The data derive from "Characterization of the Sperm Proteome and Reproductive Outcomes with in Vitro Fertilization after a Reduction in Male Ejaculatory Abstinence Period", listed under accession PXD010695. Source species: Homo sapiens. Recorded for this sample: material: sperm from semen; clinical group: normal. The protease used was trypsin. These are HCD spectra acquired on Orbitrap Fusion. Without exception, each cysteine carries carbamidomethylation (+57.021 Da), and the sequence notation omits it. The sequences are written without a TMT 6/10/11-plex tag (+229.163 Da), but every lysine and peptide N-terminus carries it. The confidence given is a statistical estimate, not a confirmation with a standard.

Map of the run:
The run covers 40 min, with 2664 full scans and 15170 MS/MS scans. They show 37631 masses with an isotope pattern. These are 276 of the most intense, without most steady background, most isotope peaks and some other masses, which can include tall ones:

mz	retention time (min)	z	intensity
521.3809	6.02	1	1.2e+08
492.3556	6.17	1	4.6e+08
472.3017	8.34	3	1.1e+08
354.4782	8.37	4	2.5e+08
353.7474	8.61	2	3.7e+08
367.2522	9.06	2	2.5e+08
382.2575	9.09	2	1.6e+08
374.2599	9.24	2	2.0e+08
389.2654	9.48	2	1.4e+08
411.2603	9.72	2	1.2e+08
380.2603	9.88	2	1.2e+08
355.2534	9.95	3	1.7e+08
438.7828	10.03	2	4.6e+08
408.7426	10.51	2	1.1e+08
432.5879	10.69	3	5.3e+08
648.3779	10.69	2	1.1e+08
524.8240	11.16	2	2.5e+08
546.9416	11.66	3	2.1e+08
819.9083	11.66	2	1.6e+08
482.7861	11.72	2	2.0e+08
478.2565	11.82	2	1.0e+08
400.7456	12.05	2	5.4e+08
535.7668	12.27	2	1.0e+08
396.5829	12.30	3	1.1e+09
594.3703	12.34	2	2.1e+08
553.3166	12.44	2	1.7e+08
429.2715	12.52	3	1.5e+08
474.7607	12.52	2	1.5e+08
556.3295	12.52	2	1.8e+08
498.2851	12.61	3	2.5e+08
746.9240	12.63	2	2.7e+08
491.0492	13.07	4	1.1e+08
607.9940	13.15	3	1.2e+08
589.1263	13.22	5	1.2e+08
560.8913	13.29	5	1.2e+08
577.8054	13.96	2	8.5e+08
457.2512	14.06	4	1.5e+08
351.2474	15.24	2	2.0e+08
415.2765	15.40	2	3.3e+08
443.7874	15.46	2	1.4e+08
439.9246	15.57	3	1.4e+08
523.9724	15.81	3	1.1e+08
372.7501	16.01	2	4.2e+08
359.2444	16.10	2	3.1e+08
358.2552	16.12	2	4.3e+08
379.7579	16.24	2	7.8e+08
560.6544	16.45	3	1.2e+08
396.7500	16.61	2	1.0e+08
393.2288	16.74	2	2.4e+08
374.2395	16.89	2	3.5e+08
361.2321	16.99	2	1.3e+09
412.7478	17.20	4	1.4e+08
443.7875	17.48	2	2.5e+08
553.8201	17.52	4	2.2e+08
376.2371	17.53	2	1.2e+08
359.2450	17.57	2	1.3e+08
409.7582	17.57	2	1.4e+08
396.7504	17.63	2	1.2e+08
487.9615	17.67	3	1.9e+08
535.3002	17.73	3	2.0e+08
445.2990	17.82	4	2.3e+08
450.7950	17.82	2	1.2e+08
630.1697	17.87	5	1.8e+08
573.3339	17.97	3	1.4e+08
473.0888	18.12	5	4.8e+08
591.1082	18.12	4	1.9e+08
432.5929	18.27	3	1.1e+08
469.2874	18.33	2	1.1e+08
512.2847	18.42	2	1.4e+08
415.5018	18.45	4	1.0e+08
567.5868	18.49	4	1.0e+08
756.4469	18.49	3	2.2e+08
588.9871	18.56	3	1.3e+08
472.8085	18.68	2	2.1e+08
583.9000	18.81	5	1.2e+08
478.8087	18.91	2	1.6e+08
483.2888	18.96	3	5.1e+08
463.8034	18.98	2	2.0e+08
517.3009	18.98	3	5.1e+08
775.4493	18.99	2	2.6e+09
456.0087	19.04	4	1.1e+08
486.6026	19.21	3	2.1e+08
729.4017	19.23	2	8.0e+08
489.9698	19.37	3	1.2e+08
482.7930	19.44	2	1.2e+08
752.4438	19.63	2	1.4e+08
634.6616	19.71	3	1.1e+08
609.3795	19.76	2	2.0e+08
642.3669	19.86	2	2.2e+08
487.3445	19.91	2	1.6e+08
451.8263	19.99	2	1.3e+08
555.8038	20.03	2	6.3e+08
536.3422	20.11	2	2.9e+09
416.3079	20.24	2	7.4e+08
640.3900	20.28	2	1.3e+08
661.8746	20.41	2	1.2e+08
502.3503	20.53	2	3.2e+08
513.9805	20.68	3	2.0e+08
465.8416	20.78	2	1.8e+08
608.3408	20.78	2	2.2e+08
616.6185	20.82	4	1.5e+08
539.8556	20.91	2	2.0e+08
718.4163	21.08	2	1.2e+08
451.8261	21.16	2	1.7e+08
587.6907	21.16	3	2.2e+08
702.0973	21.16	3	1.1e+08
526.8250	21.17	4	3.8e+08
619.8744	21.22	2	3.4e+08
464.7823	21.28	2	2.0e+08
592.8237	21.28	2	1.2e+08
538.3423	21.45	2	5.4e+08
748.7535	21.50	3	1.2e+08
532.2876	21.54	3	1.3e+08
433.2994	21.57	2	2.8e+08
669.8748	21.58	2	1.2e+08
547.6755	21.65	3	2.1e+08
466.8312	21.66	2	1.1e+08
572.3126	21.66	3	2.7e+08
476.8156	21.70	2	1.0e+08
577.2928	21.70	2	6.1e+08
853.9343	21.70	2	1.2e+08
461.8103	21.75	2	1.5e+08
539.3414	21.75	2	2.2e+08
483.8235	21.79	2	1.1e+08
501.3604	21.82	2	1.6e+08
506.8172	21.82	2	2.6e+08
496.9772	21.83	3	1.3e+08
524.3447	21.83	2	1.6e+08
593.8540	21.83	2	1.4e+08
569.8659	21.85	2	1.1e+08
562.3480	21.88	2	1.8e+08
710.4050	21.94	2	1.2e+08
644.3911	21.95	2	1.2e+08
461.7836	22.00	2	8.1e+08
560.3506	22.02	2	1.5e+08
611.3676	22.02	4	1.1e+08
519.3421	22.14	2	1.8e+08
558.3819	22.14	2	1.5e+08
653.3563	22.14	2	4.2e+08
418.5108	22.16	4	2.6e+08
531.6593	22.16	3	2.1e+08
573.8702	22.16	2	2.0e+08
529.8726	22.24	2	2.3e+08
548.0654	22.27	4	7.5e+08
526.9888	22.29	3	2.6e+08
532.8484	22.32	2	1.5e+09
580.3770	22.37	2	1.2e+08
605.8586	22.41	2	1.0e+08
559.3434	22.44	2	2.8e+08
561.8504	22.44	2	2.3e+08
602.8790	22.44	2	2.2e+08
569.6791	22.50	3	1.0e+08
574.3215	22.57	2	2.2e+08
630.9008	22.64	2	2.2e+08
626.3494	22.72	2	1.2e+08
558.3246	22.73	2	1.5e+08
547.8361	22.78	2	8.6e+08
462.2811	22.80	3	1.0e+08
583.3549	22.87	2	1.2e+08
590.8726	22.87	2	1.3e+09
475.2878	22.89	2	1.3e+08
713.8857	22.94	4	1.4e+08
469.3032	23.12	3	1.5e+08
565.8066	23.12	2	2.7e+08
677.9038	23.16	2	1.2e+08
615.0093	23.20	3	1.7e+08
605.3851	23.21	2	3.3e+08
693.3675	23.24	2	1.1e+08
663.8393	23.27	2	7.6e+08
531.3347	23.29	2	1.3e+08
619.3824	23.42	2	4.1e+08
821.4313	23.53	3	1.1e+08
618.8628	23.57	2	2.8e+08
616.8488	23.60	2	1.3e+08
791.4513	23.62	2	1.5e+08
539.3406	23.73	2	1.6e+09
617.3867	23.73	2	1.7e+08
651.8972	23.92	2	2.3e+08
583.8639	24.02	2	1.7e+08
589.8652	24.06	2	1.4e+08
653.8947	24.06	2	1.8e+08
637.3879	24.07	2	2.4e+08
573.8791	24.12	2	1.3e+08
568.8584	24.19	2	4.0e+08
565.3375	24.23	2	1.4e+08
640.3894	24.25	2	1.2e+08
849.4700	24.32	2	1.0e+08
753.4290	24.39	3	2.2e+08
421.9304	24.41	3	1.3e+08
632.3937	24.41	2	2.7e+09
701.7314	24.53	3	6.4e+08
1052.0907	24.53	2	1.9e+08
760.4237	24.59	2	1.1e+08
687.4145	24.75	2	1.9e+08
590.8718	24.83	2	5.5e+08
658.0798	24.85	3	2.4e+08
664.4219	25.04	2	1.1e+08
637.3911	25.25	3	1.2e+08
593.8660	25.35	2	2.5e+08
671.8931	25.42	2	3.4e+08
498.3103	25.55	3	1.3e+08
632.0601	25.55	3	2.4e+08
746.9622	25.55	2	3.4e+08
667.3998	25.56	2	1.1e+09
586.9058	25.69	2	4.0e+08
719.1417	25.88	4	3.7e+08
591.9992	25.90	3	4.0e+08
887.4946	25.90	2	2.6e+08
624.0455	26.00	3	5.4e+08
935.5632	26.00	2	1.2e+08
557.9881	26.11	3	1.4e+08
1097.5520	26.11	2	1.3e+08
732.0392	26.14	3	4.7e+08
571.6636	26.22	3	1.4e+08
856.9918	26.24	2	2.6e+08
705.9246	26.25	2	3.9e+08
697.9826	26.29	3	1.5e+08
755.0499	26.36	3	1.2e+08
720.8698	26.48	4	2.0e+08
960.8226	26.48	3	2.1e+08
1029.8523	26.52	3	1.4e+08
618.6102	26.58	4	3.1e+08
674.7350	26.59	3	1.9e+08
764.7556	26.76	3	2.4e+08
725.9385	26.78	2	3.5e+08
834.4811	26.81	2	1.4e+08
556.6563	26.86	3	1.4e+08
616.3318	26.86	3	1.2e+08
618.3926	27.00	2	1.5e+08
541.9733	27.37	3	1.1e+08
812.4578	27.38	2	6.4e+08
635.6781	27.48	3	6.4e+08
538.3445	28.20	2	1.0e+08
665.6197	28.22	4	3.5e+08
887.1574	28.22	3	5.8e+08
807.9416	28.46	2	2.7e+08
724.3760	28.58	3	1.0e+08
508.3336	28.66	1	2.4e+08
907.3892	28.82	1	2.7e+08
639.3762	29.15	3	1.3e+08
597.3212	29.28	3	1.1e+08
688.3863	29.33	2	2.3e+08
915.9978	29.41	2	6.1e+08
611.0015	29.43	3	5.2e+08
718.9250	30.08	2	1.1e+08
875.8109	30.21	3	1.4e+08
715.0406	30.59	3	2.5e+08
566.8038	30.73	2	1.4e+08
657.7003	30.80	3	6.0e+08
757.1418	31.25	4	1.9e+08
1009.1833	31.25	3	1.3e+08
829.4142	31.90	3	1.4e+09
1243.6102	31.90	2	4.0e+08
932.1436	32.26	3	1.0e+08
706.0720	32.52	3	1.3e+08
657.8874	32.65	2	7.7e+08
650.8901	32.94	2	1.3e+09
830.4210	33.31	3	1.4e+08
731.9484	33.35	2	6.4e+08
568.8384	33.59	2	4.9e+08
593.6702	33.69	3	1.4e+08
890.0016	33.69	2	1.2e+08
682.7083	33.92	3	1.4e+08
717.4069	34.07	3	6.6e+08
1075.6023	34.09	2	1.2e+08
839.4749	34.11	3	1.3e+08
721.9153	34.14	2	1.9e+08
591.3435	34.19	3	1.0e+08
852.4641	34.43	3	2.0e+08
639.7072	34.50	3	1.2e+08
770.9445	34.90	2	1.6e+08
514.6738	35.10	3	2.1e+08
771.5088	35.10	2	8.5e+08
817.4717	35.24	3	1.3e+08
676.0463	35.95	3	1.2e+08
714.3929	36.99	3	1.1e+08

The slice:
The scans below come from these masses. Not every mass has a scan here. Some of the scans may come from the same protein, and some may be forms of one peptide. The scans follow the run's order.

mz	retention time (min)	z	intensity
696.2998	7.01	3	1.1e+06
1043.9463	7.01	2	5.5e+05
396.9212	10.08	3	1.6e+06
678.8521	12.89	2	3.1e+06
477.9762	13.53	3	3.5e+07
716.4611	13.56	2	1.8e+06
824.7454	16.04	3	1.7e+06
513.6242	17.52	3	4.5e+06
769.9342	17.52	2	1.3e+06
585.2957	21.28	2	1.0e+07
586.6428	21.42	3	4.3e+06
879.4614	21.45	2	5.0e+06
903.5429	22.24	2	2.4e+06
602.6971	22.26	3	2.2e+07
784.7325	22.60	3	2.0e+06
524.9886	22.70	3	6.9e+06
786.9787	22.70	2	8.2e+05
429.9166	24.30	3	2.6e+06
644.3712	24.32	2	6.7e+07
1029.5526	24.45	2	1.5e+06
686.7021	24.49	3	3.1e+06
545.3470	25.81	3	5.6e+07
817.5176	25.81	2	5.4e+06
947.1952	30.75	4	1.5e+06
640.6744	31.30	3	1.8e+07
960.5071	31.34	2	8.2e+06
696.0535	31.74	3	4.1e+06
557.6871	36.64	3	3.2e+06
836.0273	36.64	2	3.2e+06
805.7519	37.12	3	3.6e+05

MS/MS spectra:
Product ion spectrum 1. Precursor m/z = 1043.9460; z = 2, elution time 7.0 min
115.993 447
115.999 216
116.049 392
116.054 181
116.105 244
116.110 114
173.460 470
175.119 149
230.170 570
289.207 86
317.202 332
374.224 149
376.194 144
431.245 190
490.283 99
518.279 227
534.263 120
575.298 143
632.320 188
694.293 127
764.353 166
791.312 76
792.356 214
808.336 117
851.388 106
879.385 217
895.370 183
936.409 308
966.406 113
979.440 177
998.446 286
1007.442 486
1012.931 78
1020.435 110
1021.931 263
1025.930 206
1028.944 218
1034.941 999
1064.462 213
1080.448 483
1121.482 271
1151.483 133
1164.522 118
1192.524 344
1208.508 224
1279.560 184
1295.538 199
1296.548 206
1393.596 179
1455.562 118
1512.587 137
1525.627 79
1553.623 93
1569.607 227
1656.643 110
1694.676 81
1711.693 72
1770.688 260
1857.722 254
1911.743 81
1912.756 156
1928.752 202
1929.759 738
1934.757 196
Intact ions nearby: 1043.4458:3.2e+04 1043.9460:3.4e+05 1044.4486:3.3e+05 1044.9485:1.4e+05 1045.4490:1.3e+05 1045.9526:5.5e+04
Sequence: SGGSGGCSGAGGASNCGTGSGR, almost certain
Annotated peaks: 175.119 -> y1, 230.170 -> whole tag, 289.207 -> a1, 317.202 -> b1, 374.224 -> b2, 376.194 -> y4, 431.245 -> b3, 490.283 -> a4, 518.279 -> b4, 534.263 -> y6, 575.298 -> b5, 632.320 -> b6, 694.293 -> y7, 764.353 -> a7, 791.312 -> y8-NH3, 792.356 -> b7, 808.336 -> y8, 851.388 -> a8, 879.385 -> b8, 895.370 -> y9, 936.409 -> b9, 966.406 -> y10, 979.440 -> a10, 1007.442 -> b10, 1034.941 -> precursor-H2O^2, 1064.462 -> b11, 1080.448 -> y12, 1121.482 -> b12, 1151.483 -> y13, 1164.522 -> a13, 1192.524 -> b13, 1208.508 -> y14, 1279.560 -> b14, 1295.538 -> y15, 1296.548 -> y15 M+1, 1393.596 -> b15, 1455.562 -> y16, 1512.587 -> y17, 1525.627 -> a16, 1553.623 -> b16, 1569.607 -> y18, 1656.643 -> y19, 1694.676 -> b18-NH3, 1711.693 -> b18, 1770.688 -> y21, 1912.756 -> b21

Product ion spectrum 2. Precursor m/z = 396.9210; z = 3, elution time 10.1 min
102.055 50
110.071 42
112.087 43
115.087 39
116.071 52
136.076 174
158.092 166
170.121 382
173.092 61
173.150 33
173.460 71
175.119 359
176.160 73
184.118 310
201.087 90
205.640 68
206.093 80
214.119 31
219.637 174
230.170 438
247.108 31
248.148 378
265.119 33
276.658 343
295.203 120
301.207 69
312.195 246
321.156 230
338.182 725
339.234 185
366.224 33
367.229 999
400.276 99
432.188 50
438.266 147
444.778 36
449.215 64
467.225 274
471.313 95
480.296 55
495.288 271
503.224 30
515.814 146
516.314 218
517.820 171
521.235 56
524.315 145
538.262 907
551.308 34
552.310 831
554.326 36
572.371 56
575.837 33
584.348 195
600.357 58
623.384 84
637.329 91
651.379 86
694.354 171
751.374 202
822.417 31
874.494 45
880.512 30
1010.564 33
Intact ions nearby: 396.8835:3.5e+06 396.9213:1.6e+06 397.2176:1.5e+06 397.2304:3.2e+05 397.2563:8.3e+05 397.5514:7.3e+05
Sequence: AVAEGKR, highly likely
Annotated peaks: 102.055 -> Imm-E, 112.087 -> Imm-R-NH3, 158.092 -> y1-NH3, 175.119 -> y1, 230.170 -> whole tag, 295.203 -> y3^2, 301.207 -> b1, 400.276 -> b2, 444.778 -> y6^2, 471.313 -> b3, 572.371 -> y3-NH3, 600.357 -> b4

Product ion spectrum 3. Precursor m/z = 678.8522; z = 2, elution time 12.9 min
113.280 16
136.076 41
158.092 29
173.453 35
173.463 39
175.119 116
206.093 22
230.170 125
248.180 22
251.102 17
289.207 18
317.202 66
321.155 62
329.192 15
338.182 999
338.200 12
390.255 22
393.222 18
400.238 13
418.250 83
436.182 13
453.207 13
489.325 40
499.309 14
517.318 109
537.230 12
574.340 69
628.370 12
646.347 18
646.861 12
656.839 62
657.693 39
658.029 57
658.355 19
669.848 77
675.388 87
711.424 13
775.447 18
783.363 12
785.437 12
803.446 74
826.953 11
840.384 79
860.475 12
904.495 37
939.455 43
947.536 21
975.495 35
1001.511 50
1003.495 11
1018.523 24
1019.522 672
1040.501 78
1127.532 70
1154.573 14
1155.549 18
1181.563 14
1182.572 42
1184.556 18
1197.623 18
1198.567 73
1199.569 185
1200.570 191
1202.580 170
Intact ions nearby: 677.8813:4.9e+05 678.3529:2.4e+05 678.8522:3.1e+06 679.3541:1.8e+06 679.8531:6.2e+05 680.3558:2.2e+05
Sequence: STVGTQTDYR, almost certain
Annotated peaks: 136.076 -> Imm-Y, 158.092 -> y1-NH3, 175.119 -> y1, 230.170 -> whole tag, 289.207 -> a1, 317.202 -> b1, 321.155 -> y2-NH3, 338.182 -> y2, 390.255 -> a2, 400.238 -> b2-H2O, 418.250 -> b2, 436.182 -> y3-NH3, 453.207 -> y3, 489.325 -> a3, 499.309 -> b3-H2O, 517.318 -> b3, 537.230 -> y4-NH3, 574.340 -> b4, 669.848 -> precursor-H2O^2, 675.388 -> b5, 775.447 -> a6, 783.363 -> y6, 785.437 -> b6-H2O, 803.446 -> b6, 840.384 -> y7, 904.495 -> b7, 939.455 -> y8, 1001.511 -> b8-H2O, 1019.522 -> b8, 1040.501 -> y9

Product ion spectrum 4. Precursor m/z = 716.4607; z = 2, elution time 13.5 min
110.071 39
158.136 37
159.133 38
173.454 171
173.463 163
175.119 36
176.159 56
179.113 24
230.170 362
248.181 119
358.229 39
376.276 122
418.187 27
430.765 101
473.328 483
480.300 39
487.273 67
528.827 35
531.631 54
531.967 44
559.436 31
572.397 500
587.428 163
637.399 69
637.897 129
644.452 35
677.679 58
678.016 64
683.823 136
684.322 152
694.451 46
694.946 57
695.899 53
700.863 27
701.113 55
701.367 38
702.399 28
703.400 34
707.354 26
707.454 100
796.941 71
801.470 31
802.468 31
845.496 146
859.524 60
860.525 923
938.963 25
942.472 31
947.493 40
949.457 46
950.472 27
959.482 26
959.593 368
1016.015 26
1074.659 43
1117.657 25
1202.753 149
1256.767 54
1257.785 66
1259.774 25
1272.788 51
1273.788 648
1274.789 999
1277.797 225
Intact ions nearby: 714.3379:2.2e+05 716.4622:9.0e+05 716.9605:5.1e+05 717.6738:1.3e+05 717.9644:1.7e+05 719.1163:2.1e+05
Sequence: KGTDVPK, almost certain
Annotated peaks: 230.170 -> whole tag, 376.276 -> y1, 430.765 -> b4^2, 473.328 -> y2, 480.300 -> b5^2, 528.827 -> b6^2, 559.436 -> a1, 572.397 -> y3, 587.428 -> b1, 644.452 -> b2, 707.454 -> precursor-H2O^2, 845.496 -> y6, 860.525 -> b4, 959.593 -> b5

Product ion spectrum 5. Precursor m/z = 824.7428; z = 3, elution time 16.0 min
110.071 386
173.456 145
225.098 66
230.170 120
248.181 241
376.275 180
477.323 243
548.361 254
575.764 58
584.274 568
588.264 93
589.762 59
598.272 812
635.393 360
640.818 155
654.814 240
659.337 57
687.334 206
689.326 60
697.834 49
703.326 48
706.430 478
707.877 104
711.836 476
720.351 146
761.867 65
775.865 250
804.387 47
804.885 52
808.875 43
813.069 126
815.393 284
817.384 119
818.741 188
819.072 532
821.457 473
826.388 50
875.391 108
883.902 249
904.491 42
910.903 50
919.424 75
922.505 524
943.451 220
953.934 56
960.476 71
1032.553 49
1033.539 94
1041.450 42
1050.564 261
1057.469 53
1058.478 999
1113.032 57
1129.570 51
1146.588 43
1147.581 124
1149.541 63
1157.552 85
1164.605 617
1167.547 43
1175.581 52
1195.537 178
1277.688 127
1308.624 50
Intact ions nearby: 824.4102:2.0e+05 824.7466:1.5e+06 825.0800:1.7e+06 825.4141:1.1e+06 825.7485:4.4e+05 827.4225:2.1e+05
Sequence: CSQ[Ammonia-loss]VQQDHLNQTDASATK, more likely than not
Annotated peaks: 110.071 -> Imm-H, 230.170 -> whole tag, 376.275 -> y1, 477.323 -> y2, 548.361 -> y3, 588.264 -> b3, 589.762 -> b8-NH3^2, 598.272 -> b8^2, 635.393 -> y4, 654.814 -> b9^2, 659.337 -> a4, 687.334 -> b4, 703.326 -> b10-NH3^2, 706.430 -> y5, 707.877 -> y11^2, 711.836 -> b10^2, 775.865 -> b11^2, 815.393 -> b5, 817.384 -> b12-H2O^2, 818.741 -> precursor-H2O^3, 819.072 -> precursor-NH3^3, 821.457 -> y6, 826.388 -> b12^2, 875.391 -> b13-NH3^2, 883.902 -> b13^2, 904.491 -> y7-H2O, 910.903 -> b14-NH3^2, 919.424 -> b14^2, 922.505 -> y7, 943.451 -> b6, 953.934 -> b15-H2O^2, 1032.553 -> y8-H2O, 1033.539 -> y8-NH3, 1041.450 -> b7-NH3, 1050.564 -> y8, 1058.478 -> b7, 1146.588 -> y9-H2O, 1147.581 -> y9-NH3, 1164.605 -> y9, 1167.547 -> a8, 1195.537 -> b8, 1277.688 -> y10, 1308.624 -> b9

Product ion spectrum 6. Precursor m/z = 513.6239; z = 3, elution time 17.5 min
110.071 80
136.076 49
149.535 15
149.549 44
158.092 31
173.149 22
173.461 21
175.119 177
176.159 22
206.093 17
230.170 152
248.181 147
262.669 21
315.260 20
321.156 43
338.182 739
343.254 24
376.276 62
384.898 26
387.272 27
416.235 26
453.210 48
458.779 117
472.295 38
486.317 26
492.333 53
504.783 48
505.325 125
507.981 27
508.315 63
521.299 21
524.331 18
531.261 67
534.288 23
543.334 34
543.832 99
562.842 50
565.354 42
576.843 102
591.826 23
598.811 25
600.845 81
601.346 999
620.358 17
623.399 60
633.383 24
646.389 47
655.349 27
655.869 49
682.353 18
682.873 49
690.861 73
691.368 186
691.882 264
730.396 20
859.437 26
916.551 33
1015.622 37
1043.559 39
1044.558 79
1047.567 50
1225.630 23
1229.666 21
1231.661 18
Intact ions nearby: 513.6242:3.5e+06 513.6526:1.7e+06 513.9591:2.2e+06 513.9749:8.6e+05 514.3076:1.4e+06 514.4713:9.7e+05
Sequence: LEAAKDDYR, almost certain
Annotated peaks: 136.076 -> Imm-Y, 158.092 -> y1-NH3, 175.119 -> y1, 230.170 -> whole tag, 315.260 -> a1, 321.156 -> y2-NH3, 338.182 -> y2, 343.254 -> b1, 453.210 -> y3, 472.295 -> b2, 486.317 -> b5^2, 534.288 -> y7^2, 543.334 -> b3, 543.832 -> b6^2, 598.811 -> y8^2, 601.346 -> b7^2, 682.873 -> b8^2

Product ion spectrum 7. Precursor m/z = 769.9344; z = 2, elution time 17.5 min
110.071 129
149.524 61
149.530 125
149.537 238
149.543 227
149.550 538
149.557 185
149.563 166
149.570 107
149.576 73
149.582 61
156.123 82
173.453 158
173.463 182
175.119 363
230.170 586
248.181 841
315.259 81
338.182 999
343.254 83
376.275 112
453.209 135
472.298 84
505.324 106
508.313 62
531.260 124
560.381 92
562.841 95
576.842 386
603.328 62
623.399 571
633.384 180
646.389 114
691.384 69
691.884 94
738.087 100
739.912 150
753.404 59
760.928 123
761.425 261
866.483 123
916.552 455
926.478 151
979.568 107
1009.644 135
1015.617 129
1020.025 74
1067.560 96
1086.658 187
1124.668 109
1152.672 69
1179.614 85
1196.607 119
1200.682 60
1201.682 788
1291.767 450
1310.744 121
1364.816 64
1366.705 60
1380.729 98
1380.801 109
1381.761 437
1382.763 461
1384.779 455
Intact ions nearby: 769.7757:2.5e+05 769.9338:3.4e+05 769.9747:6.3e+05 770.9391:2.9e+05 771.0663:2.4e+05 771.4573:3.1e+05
Same neutral mass as scan 6, at another charge and at about the same time. Recurring here: scan 6's b1, b2, y1, y2 and y3.
Sequence: LEAAKDDYR, highly likely
Annotated peaks: 175.119 -> y1, 230.170 -> whole tag, 315.259 -> a1, 338.182 -> y2, 343.254 -> b1, 453.209 -> y3, 472.298 -> b2, 760.928 -> precursor-H2O^2, 761.425 -> precursor-NH3^2, 1067.560 -> y7, 1086.658 -> b6, 1196.607 -> y8, 1201.682 -> b7

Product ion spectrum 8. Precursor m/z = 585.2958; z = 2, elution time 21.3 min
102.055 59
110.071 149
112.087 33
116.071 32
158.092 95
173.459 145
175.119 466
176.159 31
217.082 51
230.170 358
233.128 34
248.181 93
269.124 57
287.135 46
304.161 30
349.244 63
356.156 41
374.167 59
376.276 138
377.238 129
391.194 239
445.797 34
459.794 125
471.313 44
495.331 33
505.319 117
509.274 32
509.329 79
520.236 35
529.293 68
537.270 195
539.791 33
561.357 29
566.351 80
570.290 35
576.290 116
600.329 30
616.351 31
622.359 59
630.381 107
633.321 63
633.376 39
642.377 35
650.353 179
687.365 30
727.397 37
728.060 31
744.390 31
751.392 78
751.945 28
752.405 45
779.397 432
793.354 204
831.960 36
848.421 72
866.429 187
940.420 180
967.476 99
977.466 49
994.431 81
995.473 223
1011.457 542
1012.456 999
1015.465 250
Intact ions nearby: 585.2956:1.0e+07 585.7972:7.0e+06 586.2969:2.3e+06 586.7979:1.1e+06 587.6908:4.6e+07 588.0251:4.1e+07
Sequence: FCLESER, almost certain
Annotated peaks: 102.055 -> Imm-E, 112.087 -> Imm-R-NH3, 158.092 -> y1-NH3, 175.119 -> y1, 230.170 -> whole tag, 287.135 -> y2-NH3, 304.161 -> y2, 349.244 -> a1, 374.167 -> y3-NH3, 377.238 -> b1, 391.194 -> y3, 509.274 -> a2, 520.236 -> y4, 537.270 -> b2, 576.290 -> precursor-H2O^2, 622.359 -> a3, 633.321 -> y5, 650.353 -> b3, 779.397 -> b4, 793.354 -> y6, 848.421 -> b5-H2O, 866.429 -> b5, 967.476 -> a6, 977.466 -> b6-H2O, 995.473 -> b6

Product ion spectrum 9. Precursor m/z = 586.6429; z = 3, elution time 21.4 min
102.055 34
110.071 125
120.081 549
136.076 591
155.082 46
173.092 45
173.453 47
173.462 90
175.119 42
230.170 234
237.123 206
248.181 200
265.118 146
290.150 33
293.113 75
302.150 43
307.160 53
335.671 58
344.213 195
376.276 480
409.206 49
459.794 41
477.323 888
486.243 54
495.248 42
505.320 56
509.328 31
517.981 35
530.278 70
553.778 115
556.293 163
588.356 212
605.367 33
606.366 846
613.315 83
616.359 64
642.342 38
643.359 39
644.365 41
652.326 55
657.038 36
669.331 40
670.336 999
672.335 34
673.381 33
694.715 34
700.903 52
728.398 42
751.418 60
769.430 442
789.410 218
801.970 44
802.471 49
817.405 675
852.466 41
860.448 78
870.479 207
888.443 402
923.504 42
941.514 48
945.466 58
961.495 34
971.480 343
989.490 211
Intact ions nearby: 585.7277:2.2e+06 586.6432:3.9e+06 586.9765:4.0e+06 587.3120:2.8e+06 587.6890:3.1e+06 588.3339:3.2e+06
Sequence: NPDGGFATYETK, almost certain
Annotated peaks: 102.055 -> Imm-E, 120.081 -> Imm-F, 136.076 -> Imm-Y, 155.082 -> int. AT-H2O, 173.092 -> int. AT, 230.170 -> whole tag, 237.123 -> int. TY-CO, 265.118 -> int. TY, 293.113 -> int. YE, 344.213 -> b1, 376.276 -> y1, 477.323 -> y2, 556.293 -> b3, 588.356 -> y3-H2O, 606.366 -> y3, 613.315 -> b4, 642.342 -> a5, 652.326 -> b5-H2O, 670.336 -> b5, 751.418 -> y4-H2O, 769.430 -> y4, 789.410 -> a6, 817.405 -> b6, 852.466 -> y5-H2O, 860.448 -> a7, 870.479 -> y5, 888.443 -> b7, 923.504 -> y6-H2O, 941.514 -> y6, 961.495 -> a8, 971.480 -> b8-H2O, 989.490 -> b8

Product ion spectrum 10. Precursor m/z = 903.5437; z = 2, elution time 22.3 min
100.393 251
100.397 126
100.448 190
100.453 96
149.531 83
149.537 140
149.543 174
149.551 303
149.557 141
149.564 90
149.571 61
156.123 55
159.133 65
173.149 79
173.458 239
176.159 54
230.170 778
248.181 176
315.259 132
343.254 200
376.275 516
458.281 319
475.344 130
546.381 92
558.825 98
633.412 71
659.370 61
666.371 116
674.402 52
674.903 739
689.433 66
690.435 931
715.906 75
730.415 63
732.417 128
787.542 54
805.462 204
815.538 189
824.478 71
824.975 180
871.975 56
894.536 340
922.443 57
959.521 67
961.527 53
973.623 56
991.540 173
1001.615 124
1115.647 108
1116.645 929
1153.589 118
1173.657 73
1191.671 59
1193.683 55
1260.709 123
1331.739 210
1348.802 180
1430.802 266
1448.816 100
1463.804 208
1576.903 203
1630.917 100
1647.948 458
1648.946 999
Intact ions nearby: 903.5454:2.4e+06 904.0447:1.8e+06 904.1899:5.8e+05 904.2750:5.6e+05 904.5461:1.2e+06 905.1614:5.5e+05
Sequence: IDKWDGSAVK, almost certain
Annotated peaks: 230.170 -> whole tag, 315.259 -> a1, 343.254 -> b1, 376.275 -> y1, 458.281 -> b2, 475.344 -> y2, 546.381 -> y3, 558.825 -> b5^2, 633.412 -> y4, 659.370 -> int. DKW, 666.371 -> b8^2, 674.903 -> y8^2, 690.435 -> y5, 715.906 -> b9^2, 732.417 -> y9^2, 787.542 -> a3, 805.462 -> y6, 815.538 -> b3, 894.536 -> precursor-H2O^2, 973.623 -> a4, 991.540 -> y7, 1001.615 -> b4, 1116.645 -> b5, 1173.657 -> b6, 1260.709 -> b7, 1331.739 -> b8, 1348.802 -> y8, 1430.802 -> b9

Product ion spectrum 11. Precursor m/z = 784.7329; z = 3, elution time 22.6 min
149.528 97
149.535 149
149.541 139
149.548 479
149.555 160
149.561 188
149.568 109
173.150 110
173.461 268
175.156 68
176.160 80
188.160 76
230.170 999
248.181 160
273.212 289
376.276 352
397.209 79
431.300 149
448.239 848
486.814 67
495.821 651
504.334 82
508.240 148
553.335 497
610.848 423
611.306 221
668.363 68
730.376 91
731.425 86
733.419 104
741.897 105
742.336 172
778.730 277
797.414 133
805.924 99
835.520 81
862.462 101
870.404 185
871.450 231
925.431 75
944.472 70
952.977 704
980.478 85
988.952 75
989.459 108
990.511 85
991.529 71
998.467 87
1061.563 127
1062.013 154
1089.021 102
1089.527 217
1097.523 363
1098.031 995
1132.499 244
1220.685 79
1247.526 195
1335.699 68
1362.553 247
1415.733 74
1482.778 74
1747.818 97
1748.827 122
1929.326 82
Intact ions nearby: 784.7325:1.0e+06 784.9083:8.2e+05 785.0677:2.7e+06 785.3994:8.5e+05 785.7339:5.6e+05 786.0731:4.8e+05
Sequence: W[Dioxidation]YMQFDDDEKQK, highly likely
Annotated peaks: 230.170 -> whole tag, 376.276 -> y1, 431.300 -> y3^2, 448.239 -> b1, 486.814 -> y4-H2O^2, 495.821 -> y4^2, 504.334 -> y2, 553.335 -> y5^2, 610.848 -> y6^2, 611.306 -> b2, 668.363 -> y7^2, 741.897 -> y8^2, 742.336 -> b3, 778.730 -> precursor-H2O^3, 797.414 -> y9-NH3^2, 805.924 -> y9^2, 870.404 -> b4, 871.450 -> y10^2, 944.472 -> y11-NH3^2, 952.977 -> y11^2, 988.952 -> b11^2, 989.459 -> b11^2 M+1, 1132.499 -> b6, 1220.685 -> y6, 1247.526 -> b7, 1362.553 -> b8, 1482.778 -> y8

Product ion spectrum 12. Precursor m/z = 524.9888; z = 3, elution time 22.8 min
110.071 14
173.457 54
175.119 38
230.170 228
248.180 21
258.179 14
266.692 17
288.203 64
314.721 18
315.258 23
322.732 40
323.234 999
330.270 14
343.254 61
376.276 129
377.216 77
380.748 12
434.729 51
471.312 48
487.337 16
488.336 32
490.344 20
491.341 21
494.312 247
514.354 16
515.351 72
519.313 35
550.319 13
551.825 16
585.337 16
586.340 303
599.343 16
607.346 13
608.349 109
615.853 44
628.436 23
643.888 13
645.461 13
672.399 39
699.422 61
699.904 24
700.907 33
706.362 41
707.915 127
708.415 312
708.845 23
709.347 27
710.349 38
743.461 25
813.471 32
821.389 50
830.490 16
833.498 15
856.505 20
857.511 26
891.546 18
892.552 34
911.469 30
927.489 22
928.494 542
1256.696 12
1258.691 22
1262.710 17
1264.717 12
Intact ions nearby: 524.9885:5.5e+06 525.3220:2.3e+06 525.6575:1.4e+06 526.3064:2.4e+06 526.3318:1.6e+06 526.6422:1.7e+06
Sequence: LQDLNDLRK, almost certain
Annotated peaks: 230.170 -> whole tag, 258.179 -> y2-NH3^2, 266.692 -> y2^2, 314.721 -> y3-NH3^2, 315.258 -> a1, 323.234 -> y3^2, 343.254 -> b1, 376.276 -> y1, 380.748 -> y4^2, 471.312 -> b2, 494.312 -> y6^2, 515.351 -> y2-NH3, 519.313 -> precursor-NH3^3, 551.825 -> y7^2, 586.340 -> b3, 599.343 -> b8^2, 607.346 -> y8-NH3^2, 615.853 -> y8^2, 628.436 -> y3-NH3, 645.461 -> y3, 699.422 -> b4, 743.461 -> y4-NH3, 813.471 -> b5, 857.511 -> y5-NH3, 911.469 -> b6-NH3, 928.494 -> b6

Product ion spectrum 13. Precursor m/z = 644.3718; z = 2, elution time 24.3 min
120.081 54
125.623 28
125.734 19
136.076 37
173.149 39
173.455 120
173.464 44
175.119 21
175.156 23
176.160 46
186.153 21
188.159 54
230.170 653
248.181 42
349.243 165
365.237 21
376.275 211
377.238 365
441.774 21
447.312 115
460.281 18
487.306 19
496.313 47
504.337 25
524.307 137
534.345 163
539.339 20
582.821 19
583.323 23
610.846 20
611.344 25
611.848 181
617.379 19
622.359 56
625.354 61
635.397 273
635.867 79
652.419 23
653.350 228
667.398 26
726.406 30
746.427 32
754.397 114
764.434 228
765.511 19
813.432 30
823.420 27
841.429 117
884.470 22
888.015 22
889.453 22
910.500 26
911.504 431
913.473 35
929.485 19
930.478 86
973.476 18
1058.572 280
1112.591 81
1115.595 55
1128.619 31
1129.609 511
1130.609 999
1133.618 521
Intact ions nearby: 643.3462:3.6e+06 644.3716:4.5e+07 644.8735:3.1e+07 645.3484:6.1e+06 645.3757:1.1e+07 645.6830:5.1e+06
Sequence: FFETSAK, almost certain
Annotated peaks: 120.081 -> Imm-F, 230.170 -> whole tag, 349.243 -> a1, 376.275 -> y1, 377.238 -> b1, 447.312 -> y2, 496.313 -> a2, 524.307 -> b2, 534.345 -> y3, 617.379 -> y4-H2O, 625.354 -> a3, 635.397 -> y4, 653.350 -> b3, 726.406 -> a4, 746.427 -> y5-H2O, 754.397 -> b4, 764.434 -> y5, 813.432 -> a5, 823.420 -> b5-H2O, 841.429 -> b5, 911.504 -> y6

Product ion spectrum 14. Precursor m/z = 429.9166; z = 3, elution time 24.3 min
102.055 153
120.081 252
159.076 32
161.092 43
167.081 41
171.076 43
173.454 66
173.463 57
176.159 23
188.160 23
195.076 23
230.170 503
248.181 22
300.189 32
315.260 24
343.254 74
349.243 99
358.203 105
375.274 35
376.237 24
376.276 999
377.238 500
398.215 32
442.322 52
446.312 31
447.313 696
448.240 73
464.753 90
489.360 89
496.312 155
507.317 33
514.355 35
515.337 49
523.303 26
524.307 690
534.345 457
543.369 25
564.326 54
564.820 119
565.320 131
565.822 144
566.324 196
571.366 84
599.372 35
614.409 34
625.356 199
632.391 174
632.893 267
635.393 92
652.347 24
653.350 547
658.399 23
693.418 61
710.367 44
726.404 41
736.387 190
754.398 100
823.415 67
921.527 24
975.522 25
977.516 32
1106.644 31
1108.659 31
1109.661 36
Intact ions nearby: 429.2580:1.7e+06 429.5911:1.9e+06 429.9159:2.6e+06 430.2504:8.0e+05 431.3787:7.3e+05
Same neutral mass as scan 13, at another charge and at about the same time. Recurring here: scan 13's b1, b2, b3, b4, y1, y2, y3 and y4.
Sequence: FFETSAK, almost certain
Annotated peaks: 102.055 -> Imm-E, 120.081 -> Imm-F, 159.076 -> int. SA, 230.170 -> whole tag, 349.243 -> a1, 376.276 -> y1, 377.238 -> b1, 447.313 -> y2, 496.312 -> a2, 524.307 -> b2, 534.345 -> y3, 625.356 -> a3, 635.393 -> y4, 653.350 -> b3, 726.404 -> a4, 736.387 -> b4-H2O, 754.398 -> b4, 823.415 -> b5-H2O

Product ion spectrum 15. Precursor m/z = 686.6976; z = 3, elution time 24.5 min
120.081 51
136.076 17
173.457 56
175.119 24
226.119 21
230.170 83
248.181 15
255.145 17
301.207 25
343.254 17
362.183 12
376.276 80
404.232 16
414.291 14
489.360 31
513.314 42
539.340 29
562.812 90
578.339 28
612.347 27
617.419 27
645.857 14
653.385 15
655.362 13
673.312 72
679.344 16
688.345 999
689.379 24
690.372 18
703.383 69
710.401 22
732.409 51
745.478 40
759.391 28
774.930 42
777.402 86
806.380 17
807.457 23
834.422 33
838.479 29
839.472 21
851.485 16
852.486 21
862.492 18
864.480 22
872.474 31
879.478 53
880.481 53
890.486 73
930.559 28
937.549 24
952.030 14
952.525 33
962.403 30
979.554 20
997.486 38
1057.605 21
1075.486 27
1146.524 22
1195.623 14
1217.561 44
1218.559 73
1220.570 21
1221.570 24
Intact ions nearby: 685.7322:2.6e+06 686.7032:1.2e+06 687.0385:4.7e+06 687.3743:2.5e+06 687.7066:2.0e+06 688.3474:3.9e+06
Sequence: LTGSSGFVTDGPGNYK, highly likely
Annotated peaks: 120.081 -> Imm-F, 136.076 -> Imm-Y, 230.170 -> whole tag, 343.254 -> b1, 376.276 -> y1, 404.232 -> y5^2, 539.340 -> y2, 653.385 -> y3, 710.401 -> y4, 732.409 -> b6, 807.457 -> y5, 851.485 -> a7, 864.480 -> y6, 879.478 -> b7, 880.481 -> b7 M+1

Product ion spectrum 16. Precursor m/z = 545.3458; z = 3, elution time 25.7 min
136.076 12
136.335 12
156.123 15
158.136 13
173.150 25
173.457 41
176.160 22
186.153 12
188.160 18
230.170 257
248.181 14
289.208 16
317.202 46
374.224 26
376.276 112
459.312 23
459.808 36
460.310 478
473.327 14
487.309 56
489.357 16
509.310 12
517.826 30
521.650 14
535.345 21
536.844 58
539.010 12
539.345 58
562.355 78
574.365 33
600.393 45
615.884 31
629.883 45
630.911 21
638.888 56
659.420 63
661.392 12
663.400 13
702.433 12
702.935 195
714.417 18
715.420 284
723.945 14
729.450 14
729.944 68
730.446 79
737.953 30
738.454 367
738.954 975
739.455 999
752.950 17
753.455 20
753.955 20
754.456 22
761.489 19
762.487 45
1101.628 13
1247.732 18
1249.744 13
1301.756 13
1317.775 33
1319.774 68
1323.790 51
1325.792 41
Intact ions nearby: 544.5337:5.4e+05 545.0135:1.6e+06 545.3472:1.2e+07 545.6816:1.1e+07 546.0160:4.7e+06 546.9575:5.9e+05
Sequence: SGLLDKWK, almost certain
Annotated peaks: 230.170 -> whole tag, 289.208 -> a1, 317.202 -> b1, 374.224 -> b2, 376.276 -> y1, 459.312 -> a3, 460.310 -> y3^2, 487.309 -> b3, 509.310 -> y4-NH3^2, 517.826 -> y4^2, 536.844 -> b6^2, 539.345 -> precursor-H2O^3, 562.355 -> y2, 574.365 -> y5^2, 600.393 -> b4, 629.883 -> b7^2, 630.911 -> y6^2, 659.420 -> y7^2, 715.420 -> b5

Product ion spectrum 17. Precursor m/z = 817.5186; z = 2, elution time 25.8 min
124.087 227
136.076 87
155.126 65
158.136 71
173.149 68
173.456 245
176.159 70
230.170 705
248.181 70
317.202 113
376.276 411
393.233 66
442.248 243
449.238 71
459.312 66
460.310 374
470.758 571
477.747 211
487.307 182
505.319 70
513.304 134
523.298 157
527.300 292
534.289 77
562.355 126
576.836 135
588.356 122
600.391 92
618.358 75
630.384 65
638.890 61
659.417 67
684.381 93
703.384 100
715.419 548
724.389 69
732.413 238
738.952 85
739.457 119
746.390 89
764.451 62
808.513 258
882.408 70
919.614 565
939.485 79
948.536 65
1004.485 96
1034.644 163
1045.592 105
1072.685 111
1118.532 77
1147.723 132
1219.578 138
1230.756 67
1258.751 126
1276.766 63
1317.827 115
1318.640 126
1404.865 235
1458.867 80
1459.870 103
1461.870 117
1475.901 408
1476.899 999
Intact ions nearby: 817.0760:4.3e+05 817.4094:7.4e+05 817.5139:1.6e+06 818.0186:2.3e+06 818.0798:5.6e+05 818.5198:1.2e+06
The same neutral mass as scan 16, in a different charge state and at about the same time. The peaks in common include that scan's b1, b3, b4, b5, y1, y2 and y7^2.
Sequence: SGLLDKWK, almost certain
Annotated peaks: 230.170 -> whole tag, 317.202 -> b1, 376.276 -> y1, 459.312 -> a3, 487.307 -> b3, 562.355 -> y2, 600.391 -> b4, 659.417 -> y7^2, 715.419 -> b5, 808.513 -> precursor-H2O^2, 919.614 -> y3, 1034.644 -> y4, 1072.685 -> b6, 1147.723 -> y5, 1230.756 -> a7, 1258.751 -> b7, 1317.827 -> y7

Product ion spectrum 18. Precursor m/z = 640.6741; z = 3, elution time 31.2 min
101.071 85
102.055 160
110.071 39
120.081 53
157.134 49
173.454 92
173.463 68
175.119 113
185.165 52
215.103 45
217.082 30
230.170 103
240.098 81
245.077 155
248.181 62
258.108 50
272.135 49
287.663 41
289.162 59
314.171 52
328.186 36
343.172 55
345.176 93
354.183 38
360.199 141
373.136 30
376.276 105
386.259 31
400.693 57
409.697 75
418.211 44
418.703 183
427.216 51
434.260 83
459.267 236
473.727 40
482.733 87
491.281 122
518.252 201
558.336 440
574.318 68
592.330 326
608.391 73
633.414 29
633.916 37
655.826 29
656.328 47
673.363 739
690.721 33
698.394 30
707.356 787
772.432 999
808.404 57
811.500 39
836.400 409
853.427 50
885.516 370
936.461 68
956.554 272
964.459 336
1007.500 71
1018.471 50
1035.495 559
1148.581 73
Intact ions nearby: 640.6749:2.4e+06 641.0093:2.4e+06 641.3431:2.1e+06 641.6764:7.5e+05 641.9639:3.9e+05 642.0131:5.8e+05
Sequence: GFGTDEQAIVDVVANR, almost certain
Annotated peaks: 101.071 -> Imm-Q, 102.055 -> Imm-E, 120.081 -> Imm-F, 175.119 -> y1, 215.103 -> int. VD, 217.082 -> int. TD, 230.170 -> whole tag, 240.098 -> int. EQ-H2O, 245.077 -> int. DE, 258.108 -> int. EQ, 272.135 -> y2-NH3, 289.162 -> y2, 314.171 -> int. VDV, 328.186 -> int. IVD, 343.172 -> y3-NH3, 360.199 -> y3, 373.136 -> int. DEQ, 434.260 -> b2, 459.267 -> y4, 491.281 -> b3, 558.336 -> y5, 574.318 -> b4-H2O, 592.330 -> b4, 673.363 -> y6, 707.356 -> b5, 772.432 -> y7, 808.404 -> y15-H2O^2, 836.400 -> b6, 885.516 -> y8, 936.461 -> a7, 956.554 -> y9, 964.459 -> b7, 1007.500 -> a8, 1018.471 -> b8-NH3, 1035.495 -> b8, 1148.581 -> b9

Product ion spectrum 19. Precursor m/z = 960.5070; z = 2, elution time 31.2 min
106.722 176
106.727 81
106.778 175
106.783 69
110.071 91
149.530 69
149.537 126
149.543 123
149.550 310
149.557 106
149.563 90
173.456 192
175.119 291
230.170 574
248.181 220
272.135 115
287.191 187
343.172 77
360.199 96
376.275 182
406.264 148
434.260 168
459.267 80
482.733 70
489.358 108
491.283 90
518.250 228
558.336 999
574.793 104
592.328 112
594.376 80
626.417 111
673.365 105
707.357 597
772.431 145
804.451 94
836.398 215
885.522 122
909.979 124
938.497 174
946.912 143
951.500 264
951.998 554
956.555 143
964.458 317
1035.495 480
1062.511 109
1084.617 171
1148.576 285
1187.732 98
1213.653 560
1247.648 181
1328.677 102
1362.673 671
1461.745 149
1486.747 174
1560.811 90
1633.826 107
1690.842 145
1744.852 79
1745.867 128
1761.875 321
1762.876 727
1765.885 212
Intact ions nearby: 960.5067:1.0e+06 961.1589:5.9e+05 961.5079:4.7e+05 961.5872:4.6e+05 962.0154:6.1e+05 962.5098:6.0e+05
Same neutral mass as scan 18, in a different charge state and at about the same time. Shared peaks include scan 18's y1, y3, y4, y5, y6, y7, y8 and y9.
Sequence: GFGTDEQAIVDVVANR, almost certain
Annotated peaks: 175.119 -> y1, 230.170 -> whole tag, 272.135 -> y2-NH3, 287.191 -> b1, 343.172 -> y3-NH3, 360.199 -> y3, 406.264 -> a2, 434.260 -> b2, 459.267 -> y4, 491.283 -> b3, 558.336 -> y5, 592.328 -> b4, 673.365 -> y6, 707.357 -> b5, 772.431 -> y7, 836.398 -> b6, 885.522 -> y8, 951.500 -> precursor-H2O^2, 951.998 -> precursor-NH3^2, 956.555 -> y9, 964.458 -> b7, 1035.495 -> b8, 1084.617 -> y10, 1148.576 -> b9, 1213.653 -> y11, 1247.648 -> b10, 1328.677 -> y12, 1362.673 -> b11, 1461.745 -> b12, 1486.747 -> y14, 1560.811 -> b13, 1633.826 -> y15

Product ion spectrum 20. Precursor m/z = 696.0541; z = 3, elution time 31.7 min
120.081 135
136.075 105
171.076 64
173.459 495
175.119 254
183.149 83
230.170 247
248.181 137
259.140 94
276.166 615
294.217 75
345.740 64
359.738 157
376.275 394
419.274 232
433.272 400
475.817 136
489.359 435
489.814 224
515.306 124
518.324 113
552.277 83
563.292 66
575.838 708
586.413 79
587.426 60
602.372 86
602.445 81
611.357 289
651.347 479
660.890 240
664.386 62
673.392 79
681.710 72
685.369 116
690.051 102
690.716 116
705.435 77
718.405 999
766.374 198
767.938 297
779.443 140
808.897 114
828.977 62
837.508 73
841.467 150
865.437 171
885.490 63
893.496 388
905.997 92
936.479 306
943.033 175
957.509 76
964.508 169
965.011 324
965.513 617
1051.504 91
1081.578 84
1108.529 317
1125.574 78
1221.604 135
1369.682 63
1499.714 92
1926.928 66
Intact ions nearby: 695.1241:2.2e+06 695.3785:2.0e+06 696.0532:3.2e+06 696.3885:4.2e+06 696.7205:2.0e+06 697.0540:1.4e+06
Sequence: KMFLGDAVDVFETR, almost certain
Annotated peaks: 120.081 -> Imm-F, 175.119 -> y1, 230.170 -> whole tag, 259.140 -> y2-NH3, 276.166 -> y2, 294.217 -> b1^2, 359.738 -> b2^2, 433.272 -> b3^2, 489.814 -> b4^2, 518.324 -> b5^2, 552.277 -> y4, 575.838 -> b6^2, 587.426 -> b1, 611.357 -> b7^2, 651.347 -> y5, 660.890 -> b8^2, 690.051 -> precursor-H2O^3, 718.405 -> b9^2, 766.374 -> y6, 767.938 -> b10^2, 841.467 -> b11^2, 865.437 -> y7, 905.997 -> b12^2, 936.479 -> y8, 1051.504 -> y9, 1108.529 -> y10, 1221.604 -> y11, 1499.714 -> y13

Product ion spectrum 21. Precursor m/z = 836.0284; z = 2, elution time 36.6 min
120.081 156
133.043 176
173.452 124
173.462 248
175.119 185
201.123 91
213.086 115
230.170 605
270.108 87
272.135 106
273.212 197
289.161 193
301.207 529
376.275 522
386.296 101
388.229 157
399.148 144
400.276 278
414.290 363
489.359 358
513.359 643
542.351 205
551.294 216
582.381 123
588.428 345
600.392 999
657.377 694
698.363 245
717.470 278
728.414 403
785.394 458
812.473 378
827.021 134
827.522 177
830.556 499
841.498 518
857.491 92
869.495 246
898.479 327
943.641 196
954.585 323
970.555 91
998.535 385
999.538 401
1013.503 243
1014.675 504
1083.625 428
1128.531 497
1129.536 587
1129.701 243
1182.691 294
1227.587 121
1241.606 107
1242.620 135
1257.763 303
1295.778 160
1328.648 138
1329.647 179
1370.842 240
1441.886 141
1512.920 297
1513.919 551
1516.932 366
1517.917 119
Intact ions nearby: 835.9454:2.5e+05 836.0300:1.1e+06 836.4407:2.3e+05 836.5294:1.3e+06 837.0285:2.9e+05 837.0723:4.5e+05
Sequence: AIQDAILEVLK, almost certain
Annotated peaks: 230.170 -> whole tag, 273.212 -> a1, 301.207 -> b1, 376.275 -> y1, 386.296 -> a2, 414.290 -> b2, 489.359 -> y2, 542.351 -> b3, 588.428 -> y3, 657.377 -> b4, 717.470 -> y4, 728.414 -> b5, 827.021 -> precursor-H2O^2, 827.522 -> precursor-H2O^2 M+1, 830.556 -> y5, 841.498 -> b6, 943.641 -> y6, 954.585 -> b7, 1014.675 -> y7, 1083.625 -> b8, 1129.701 -> y8, 1182.691 -> b9, 1257.763 -> y9, 1295.778 -> b10, 1370.842 -> y10

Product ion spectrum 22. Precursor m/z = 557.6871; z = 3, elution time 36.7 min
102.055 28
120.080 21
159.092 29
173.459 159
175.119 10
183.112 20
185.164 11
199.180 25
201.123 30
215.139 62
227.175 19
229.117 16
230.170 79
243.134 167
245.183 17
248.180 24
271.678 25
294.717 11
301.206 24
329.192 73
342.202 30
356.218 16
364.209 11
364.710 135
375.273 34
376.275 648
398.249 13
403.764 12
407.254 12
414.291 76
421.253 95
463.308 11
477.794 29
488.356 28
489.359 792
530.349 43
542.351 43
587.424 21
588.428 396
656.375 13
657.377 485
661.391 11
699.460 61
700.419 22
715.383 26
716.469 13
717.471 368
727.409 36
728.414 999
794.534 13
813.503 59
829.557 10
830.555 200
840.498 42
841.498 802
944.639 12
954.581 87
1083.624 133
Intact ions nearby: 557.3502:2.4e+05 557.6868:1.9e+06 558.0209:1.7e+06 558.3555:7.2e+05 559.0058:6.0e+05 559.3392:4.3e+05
Same neutral mass as scan 21, at another charge and at about the same time. The peaks in common include that scan's b6, b7, b8, y1, y2, y3, y4 and y5.
Sequence: AIQDAILEVLK, almost certain
Annotated peaks: 102.055 -> Imm-E, 199.180 -> int. IL-CO, 201.123 -> int. EV-CO, 215.139 -> int. LE-CO, 227.175 -> int. IL, 229.117 -> int. EV, 230.170 -> whole tag, 243.134 -> int. LE, 245.183 -> y2^2, 294.717 -> y3^2, 301.206 -> b1, 342.202 -> int. LEV, 356.218 -> int. ILE, 376.275 -> y1, 414.291 -> b2, 489.359 -> y2, 542.351 -> b3, 588.428 -> y3, 657.377 -> b4, 699.460 -> y4-H2O, 700.419 -> a5, 717.471 -> y4, 728.414 -> b5, 813.503 -> a6, 830.555 -> y5, 841.498 -> b6, 954.581 -> b7, 1083.624 -> b8

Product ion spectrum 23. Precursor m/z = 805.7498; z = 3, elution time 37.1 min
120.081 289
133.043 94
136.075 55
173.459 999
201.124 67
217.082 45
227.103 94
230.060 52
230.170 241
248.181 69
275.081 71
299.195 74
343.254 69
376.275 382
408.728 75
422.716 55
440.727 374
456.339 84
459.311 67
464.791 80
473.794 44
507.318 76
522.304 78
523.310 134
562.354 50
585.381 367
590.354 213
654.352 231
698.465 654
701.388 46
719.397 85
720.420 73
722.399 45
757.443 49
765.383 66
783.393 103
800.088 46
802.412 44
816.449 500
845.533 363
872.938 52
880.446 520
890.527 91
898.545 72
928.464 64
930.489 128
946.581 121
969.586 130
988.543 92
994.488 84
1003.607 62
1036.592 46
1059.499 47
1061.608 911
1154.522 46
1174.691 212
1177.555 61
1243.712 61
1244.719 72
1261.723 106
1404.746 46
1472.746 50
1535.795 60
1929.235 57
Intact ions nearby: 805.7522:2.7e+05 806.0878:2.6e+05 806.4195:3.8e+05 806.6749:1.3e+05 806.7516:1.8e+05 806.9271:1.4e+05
Sequence: LLELFTDLSCNPEMM[Oxidation]K, highly likely; else LLELFTDLSCNPEM[Oxidation]MK, less likely
These differ only in where the modification sits.
Annotated peaks under the best match: 120.081 -> Imm-F, 133.043 -> Imm-C(cam), 201.124 -> int. LS, 217.082 -> int. TD, 227.103 -> int. PE, 230.170 -> whole tag, 275.081 -> int. CN, 343.254 -> b1, 376.275 -> y1, 408.728 -> y5-CH4SO^2, 440.727 -> y5^2, 456.339 -> b2, 459.311 -> y2-CH4SO, 523.310 -> y2, 585.381 -> b3, 590.354 -> y3-CH4SO, 654.352 -> y3, 698.465 -> b4, 719.397 -> y4-CH4SO, 765.383 -> y4-H2O, 783.393 -> y4, 816.449 -> y5-CH4SO, 845.533 -> b5, 880.446 -> y5, 930.489 -> y6-CH4SO, 946.581 -> b6, 994.488 -> y6, 1061.608 -> b7, 1154.522 -> y7, 1174.691 -> b8, 1177.555 -> y8-CH4SO, 1243.712 -> b9-H2O, 1244.719 -> b9-H2O M+1, 1261.723 -> b9, 1535.795 -> b11

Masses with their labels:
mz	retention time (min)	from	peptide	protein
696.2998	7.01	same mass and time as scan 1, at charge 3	SGGSGGCSGAGGASNCGTGSGR	SPCS2
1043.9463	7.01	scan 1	SGGSGGCSGAGGASNCGTGSGR	SPCS2
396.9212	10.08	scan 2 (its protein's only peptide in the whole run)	AVAEGKR	COASY (rests on one peptide)
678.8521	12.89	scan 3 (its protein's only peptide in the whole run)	STVGTQTDYR	CFAP91 (rests on one peptide)
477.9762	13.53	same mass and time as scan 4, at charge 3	KGTDVPK	ANXA2 (or a close relative)
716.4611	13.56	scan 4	KGTDVPK	ANXA2 (or a close relative)
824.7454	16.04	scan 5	CSQ[Ammonia-loss]VQQDHLNQTDASATK (uncertain)	HOOK1, if the peptide is right
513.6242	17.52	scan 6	LEAAKDDYR	HOOK1 (or a close relative)
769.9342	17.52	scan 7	LEAAKDDYR	HOOK1 (or a close relative)
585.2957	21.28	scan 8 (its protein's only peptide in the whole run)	FCLESER	PAIP1 (rests on one peptide)
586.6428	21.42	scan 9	NPDGGFATYETK	LSS
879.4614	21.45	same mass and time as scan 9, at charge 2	NPDGGFATYETK	LSS
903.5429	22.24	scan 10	IDKWDGSAVK	SPCS2
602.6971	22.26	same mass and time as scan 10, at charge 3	IDKWDGSAVK	SPCS2
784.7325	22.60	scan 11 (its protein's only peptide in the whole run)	W[Dioxidation]YMQFDDDEKQK	AP2S1 (rests on one peptide)
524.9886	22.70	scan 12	LQDLNDLRK	HOOK1
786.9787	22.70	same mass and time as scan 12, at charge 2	LQDLNDLRK	HOOK1
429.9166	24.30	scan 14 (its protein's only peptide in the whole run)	FFETSAK	RAB10 (or a close relative) (rests on one peptide)
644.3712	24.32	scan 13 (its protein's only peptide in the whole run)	FFETSAK	RAB10 (or a close relative) (rests on one peptide)
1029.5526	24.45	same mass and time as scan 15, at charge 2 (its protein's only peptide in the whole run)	LTGSSGFVTDGPGNYK	ATRN (rests on one peptide)
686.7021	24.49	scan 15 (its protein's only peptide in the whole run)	LTGSSGFVTDGPGNYK	ATRN (rests on one peptide)
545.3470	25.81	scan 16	SGLLDKWK	SPCS2
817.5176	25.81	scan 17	SGLLDKWK	SPCS2
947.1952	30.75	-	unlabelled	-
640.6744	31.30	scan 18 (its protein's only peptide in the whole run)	GFGTDEQAIVDVVANR	ANXA7 (rests on one peptide)
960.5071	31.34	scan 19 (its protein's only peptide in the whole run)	GFGTDEQAIVDVVANR	ANXA7 (rests on one peptide)
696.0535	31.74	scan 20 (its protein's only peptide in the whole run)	KMFLGDAVDVFETR	NUP58 (rests on one peptide)
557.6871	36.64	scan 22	AIQDAILEVLK	DNAAF5
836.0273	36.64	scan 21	AIQDAILEVLK	DNAAF5
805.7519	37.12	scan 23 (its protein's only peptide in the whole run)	LLELFTDLSCNPEMM[Oxidation]K (site uncertain)	BROX (rests on one peptide)

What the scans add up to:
- Scans 1, 10, 16 and 17: 3 peptides of Signal peptidase complex subunit 2 (SPCS2, Q15005). These scans cover residues 11-40 and 48-57 of its 226 residues.
- Scans 6, 7 and 12: 2 peptides of Protein Hook homolog 1 (HOOK1, Q9UJC3). These scans cover residues 264-272 and 330-338 of its 728 residues. 1 of the peptides could also come from a close relative. Scan 5 may belong here too.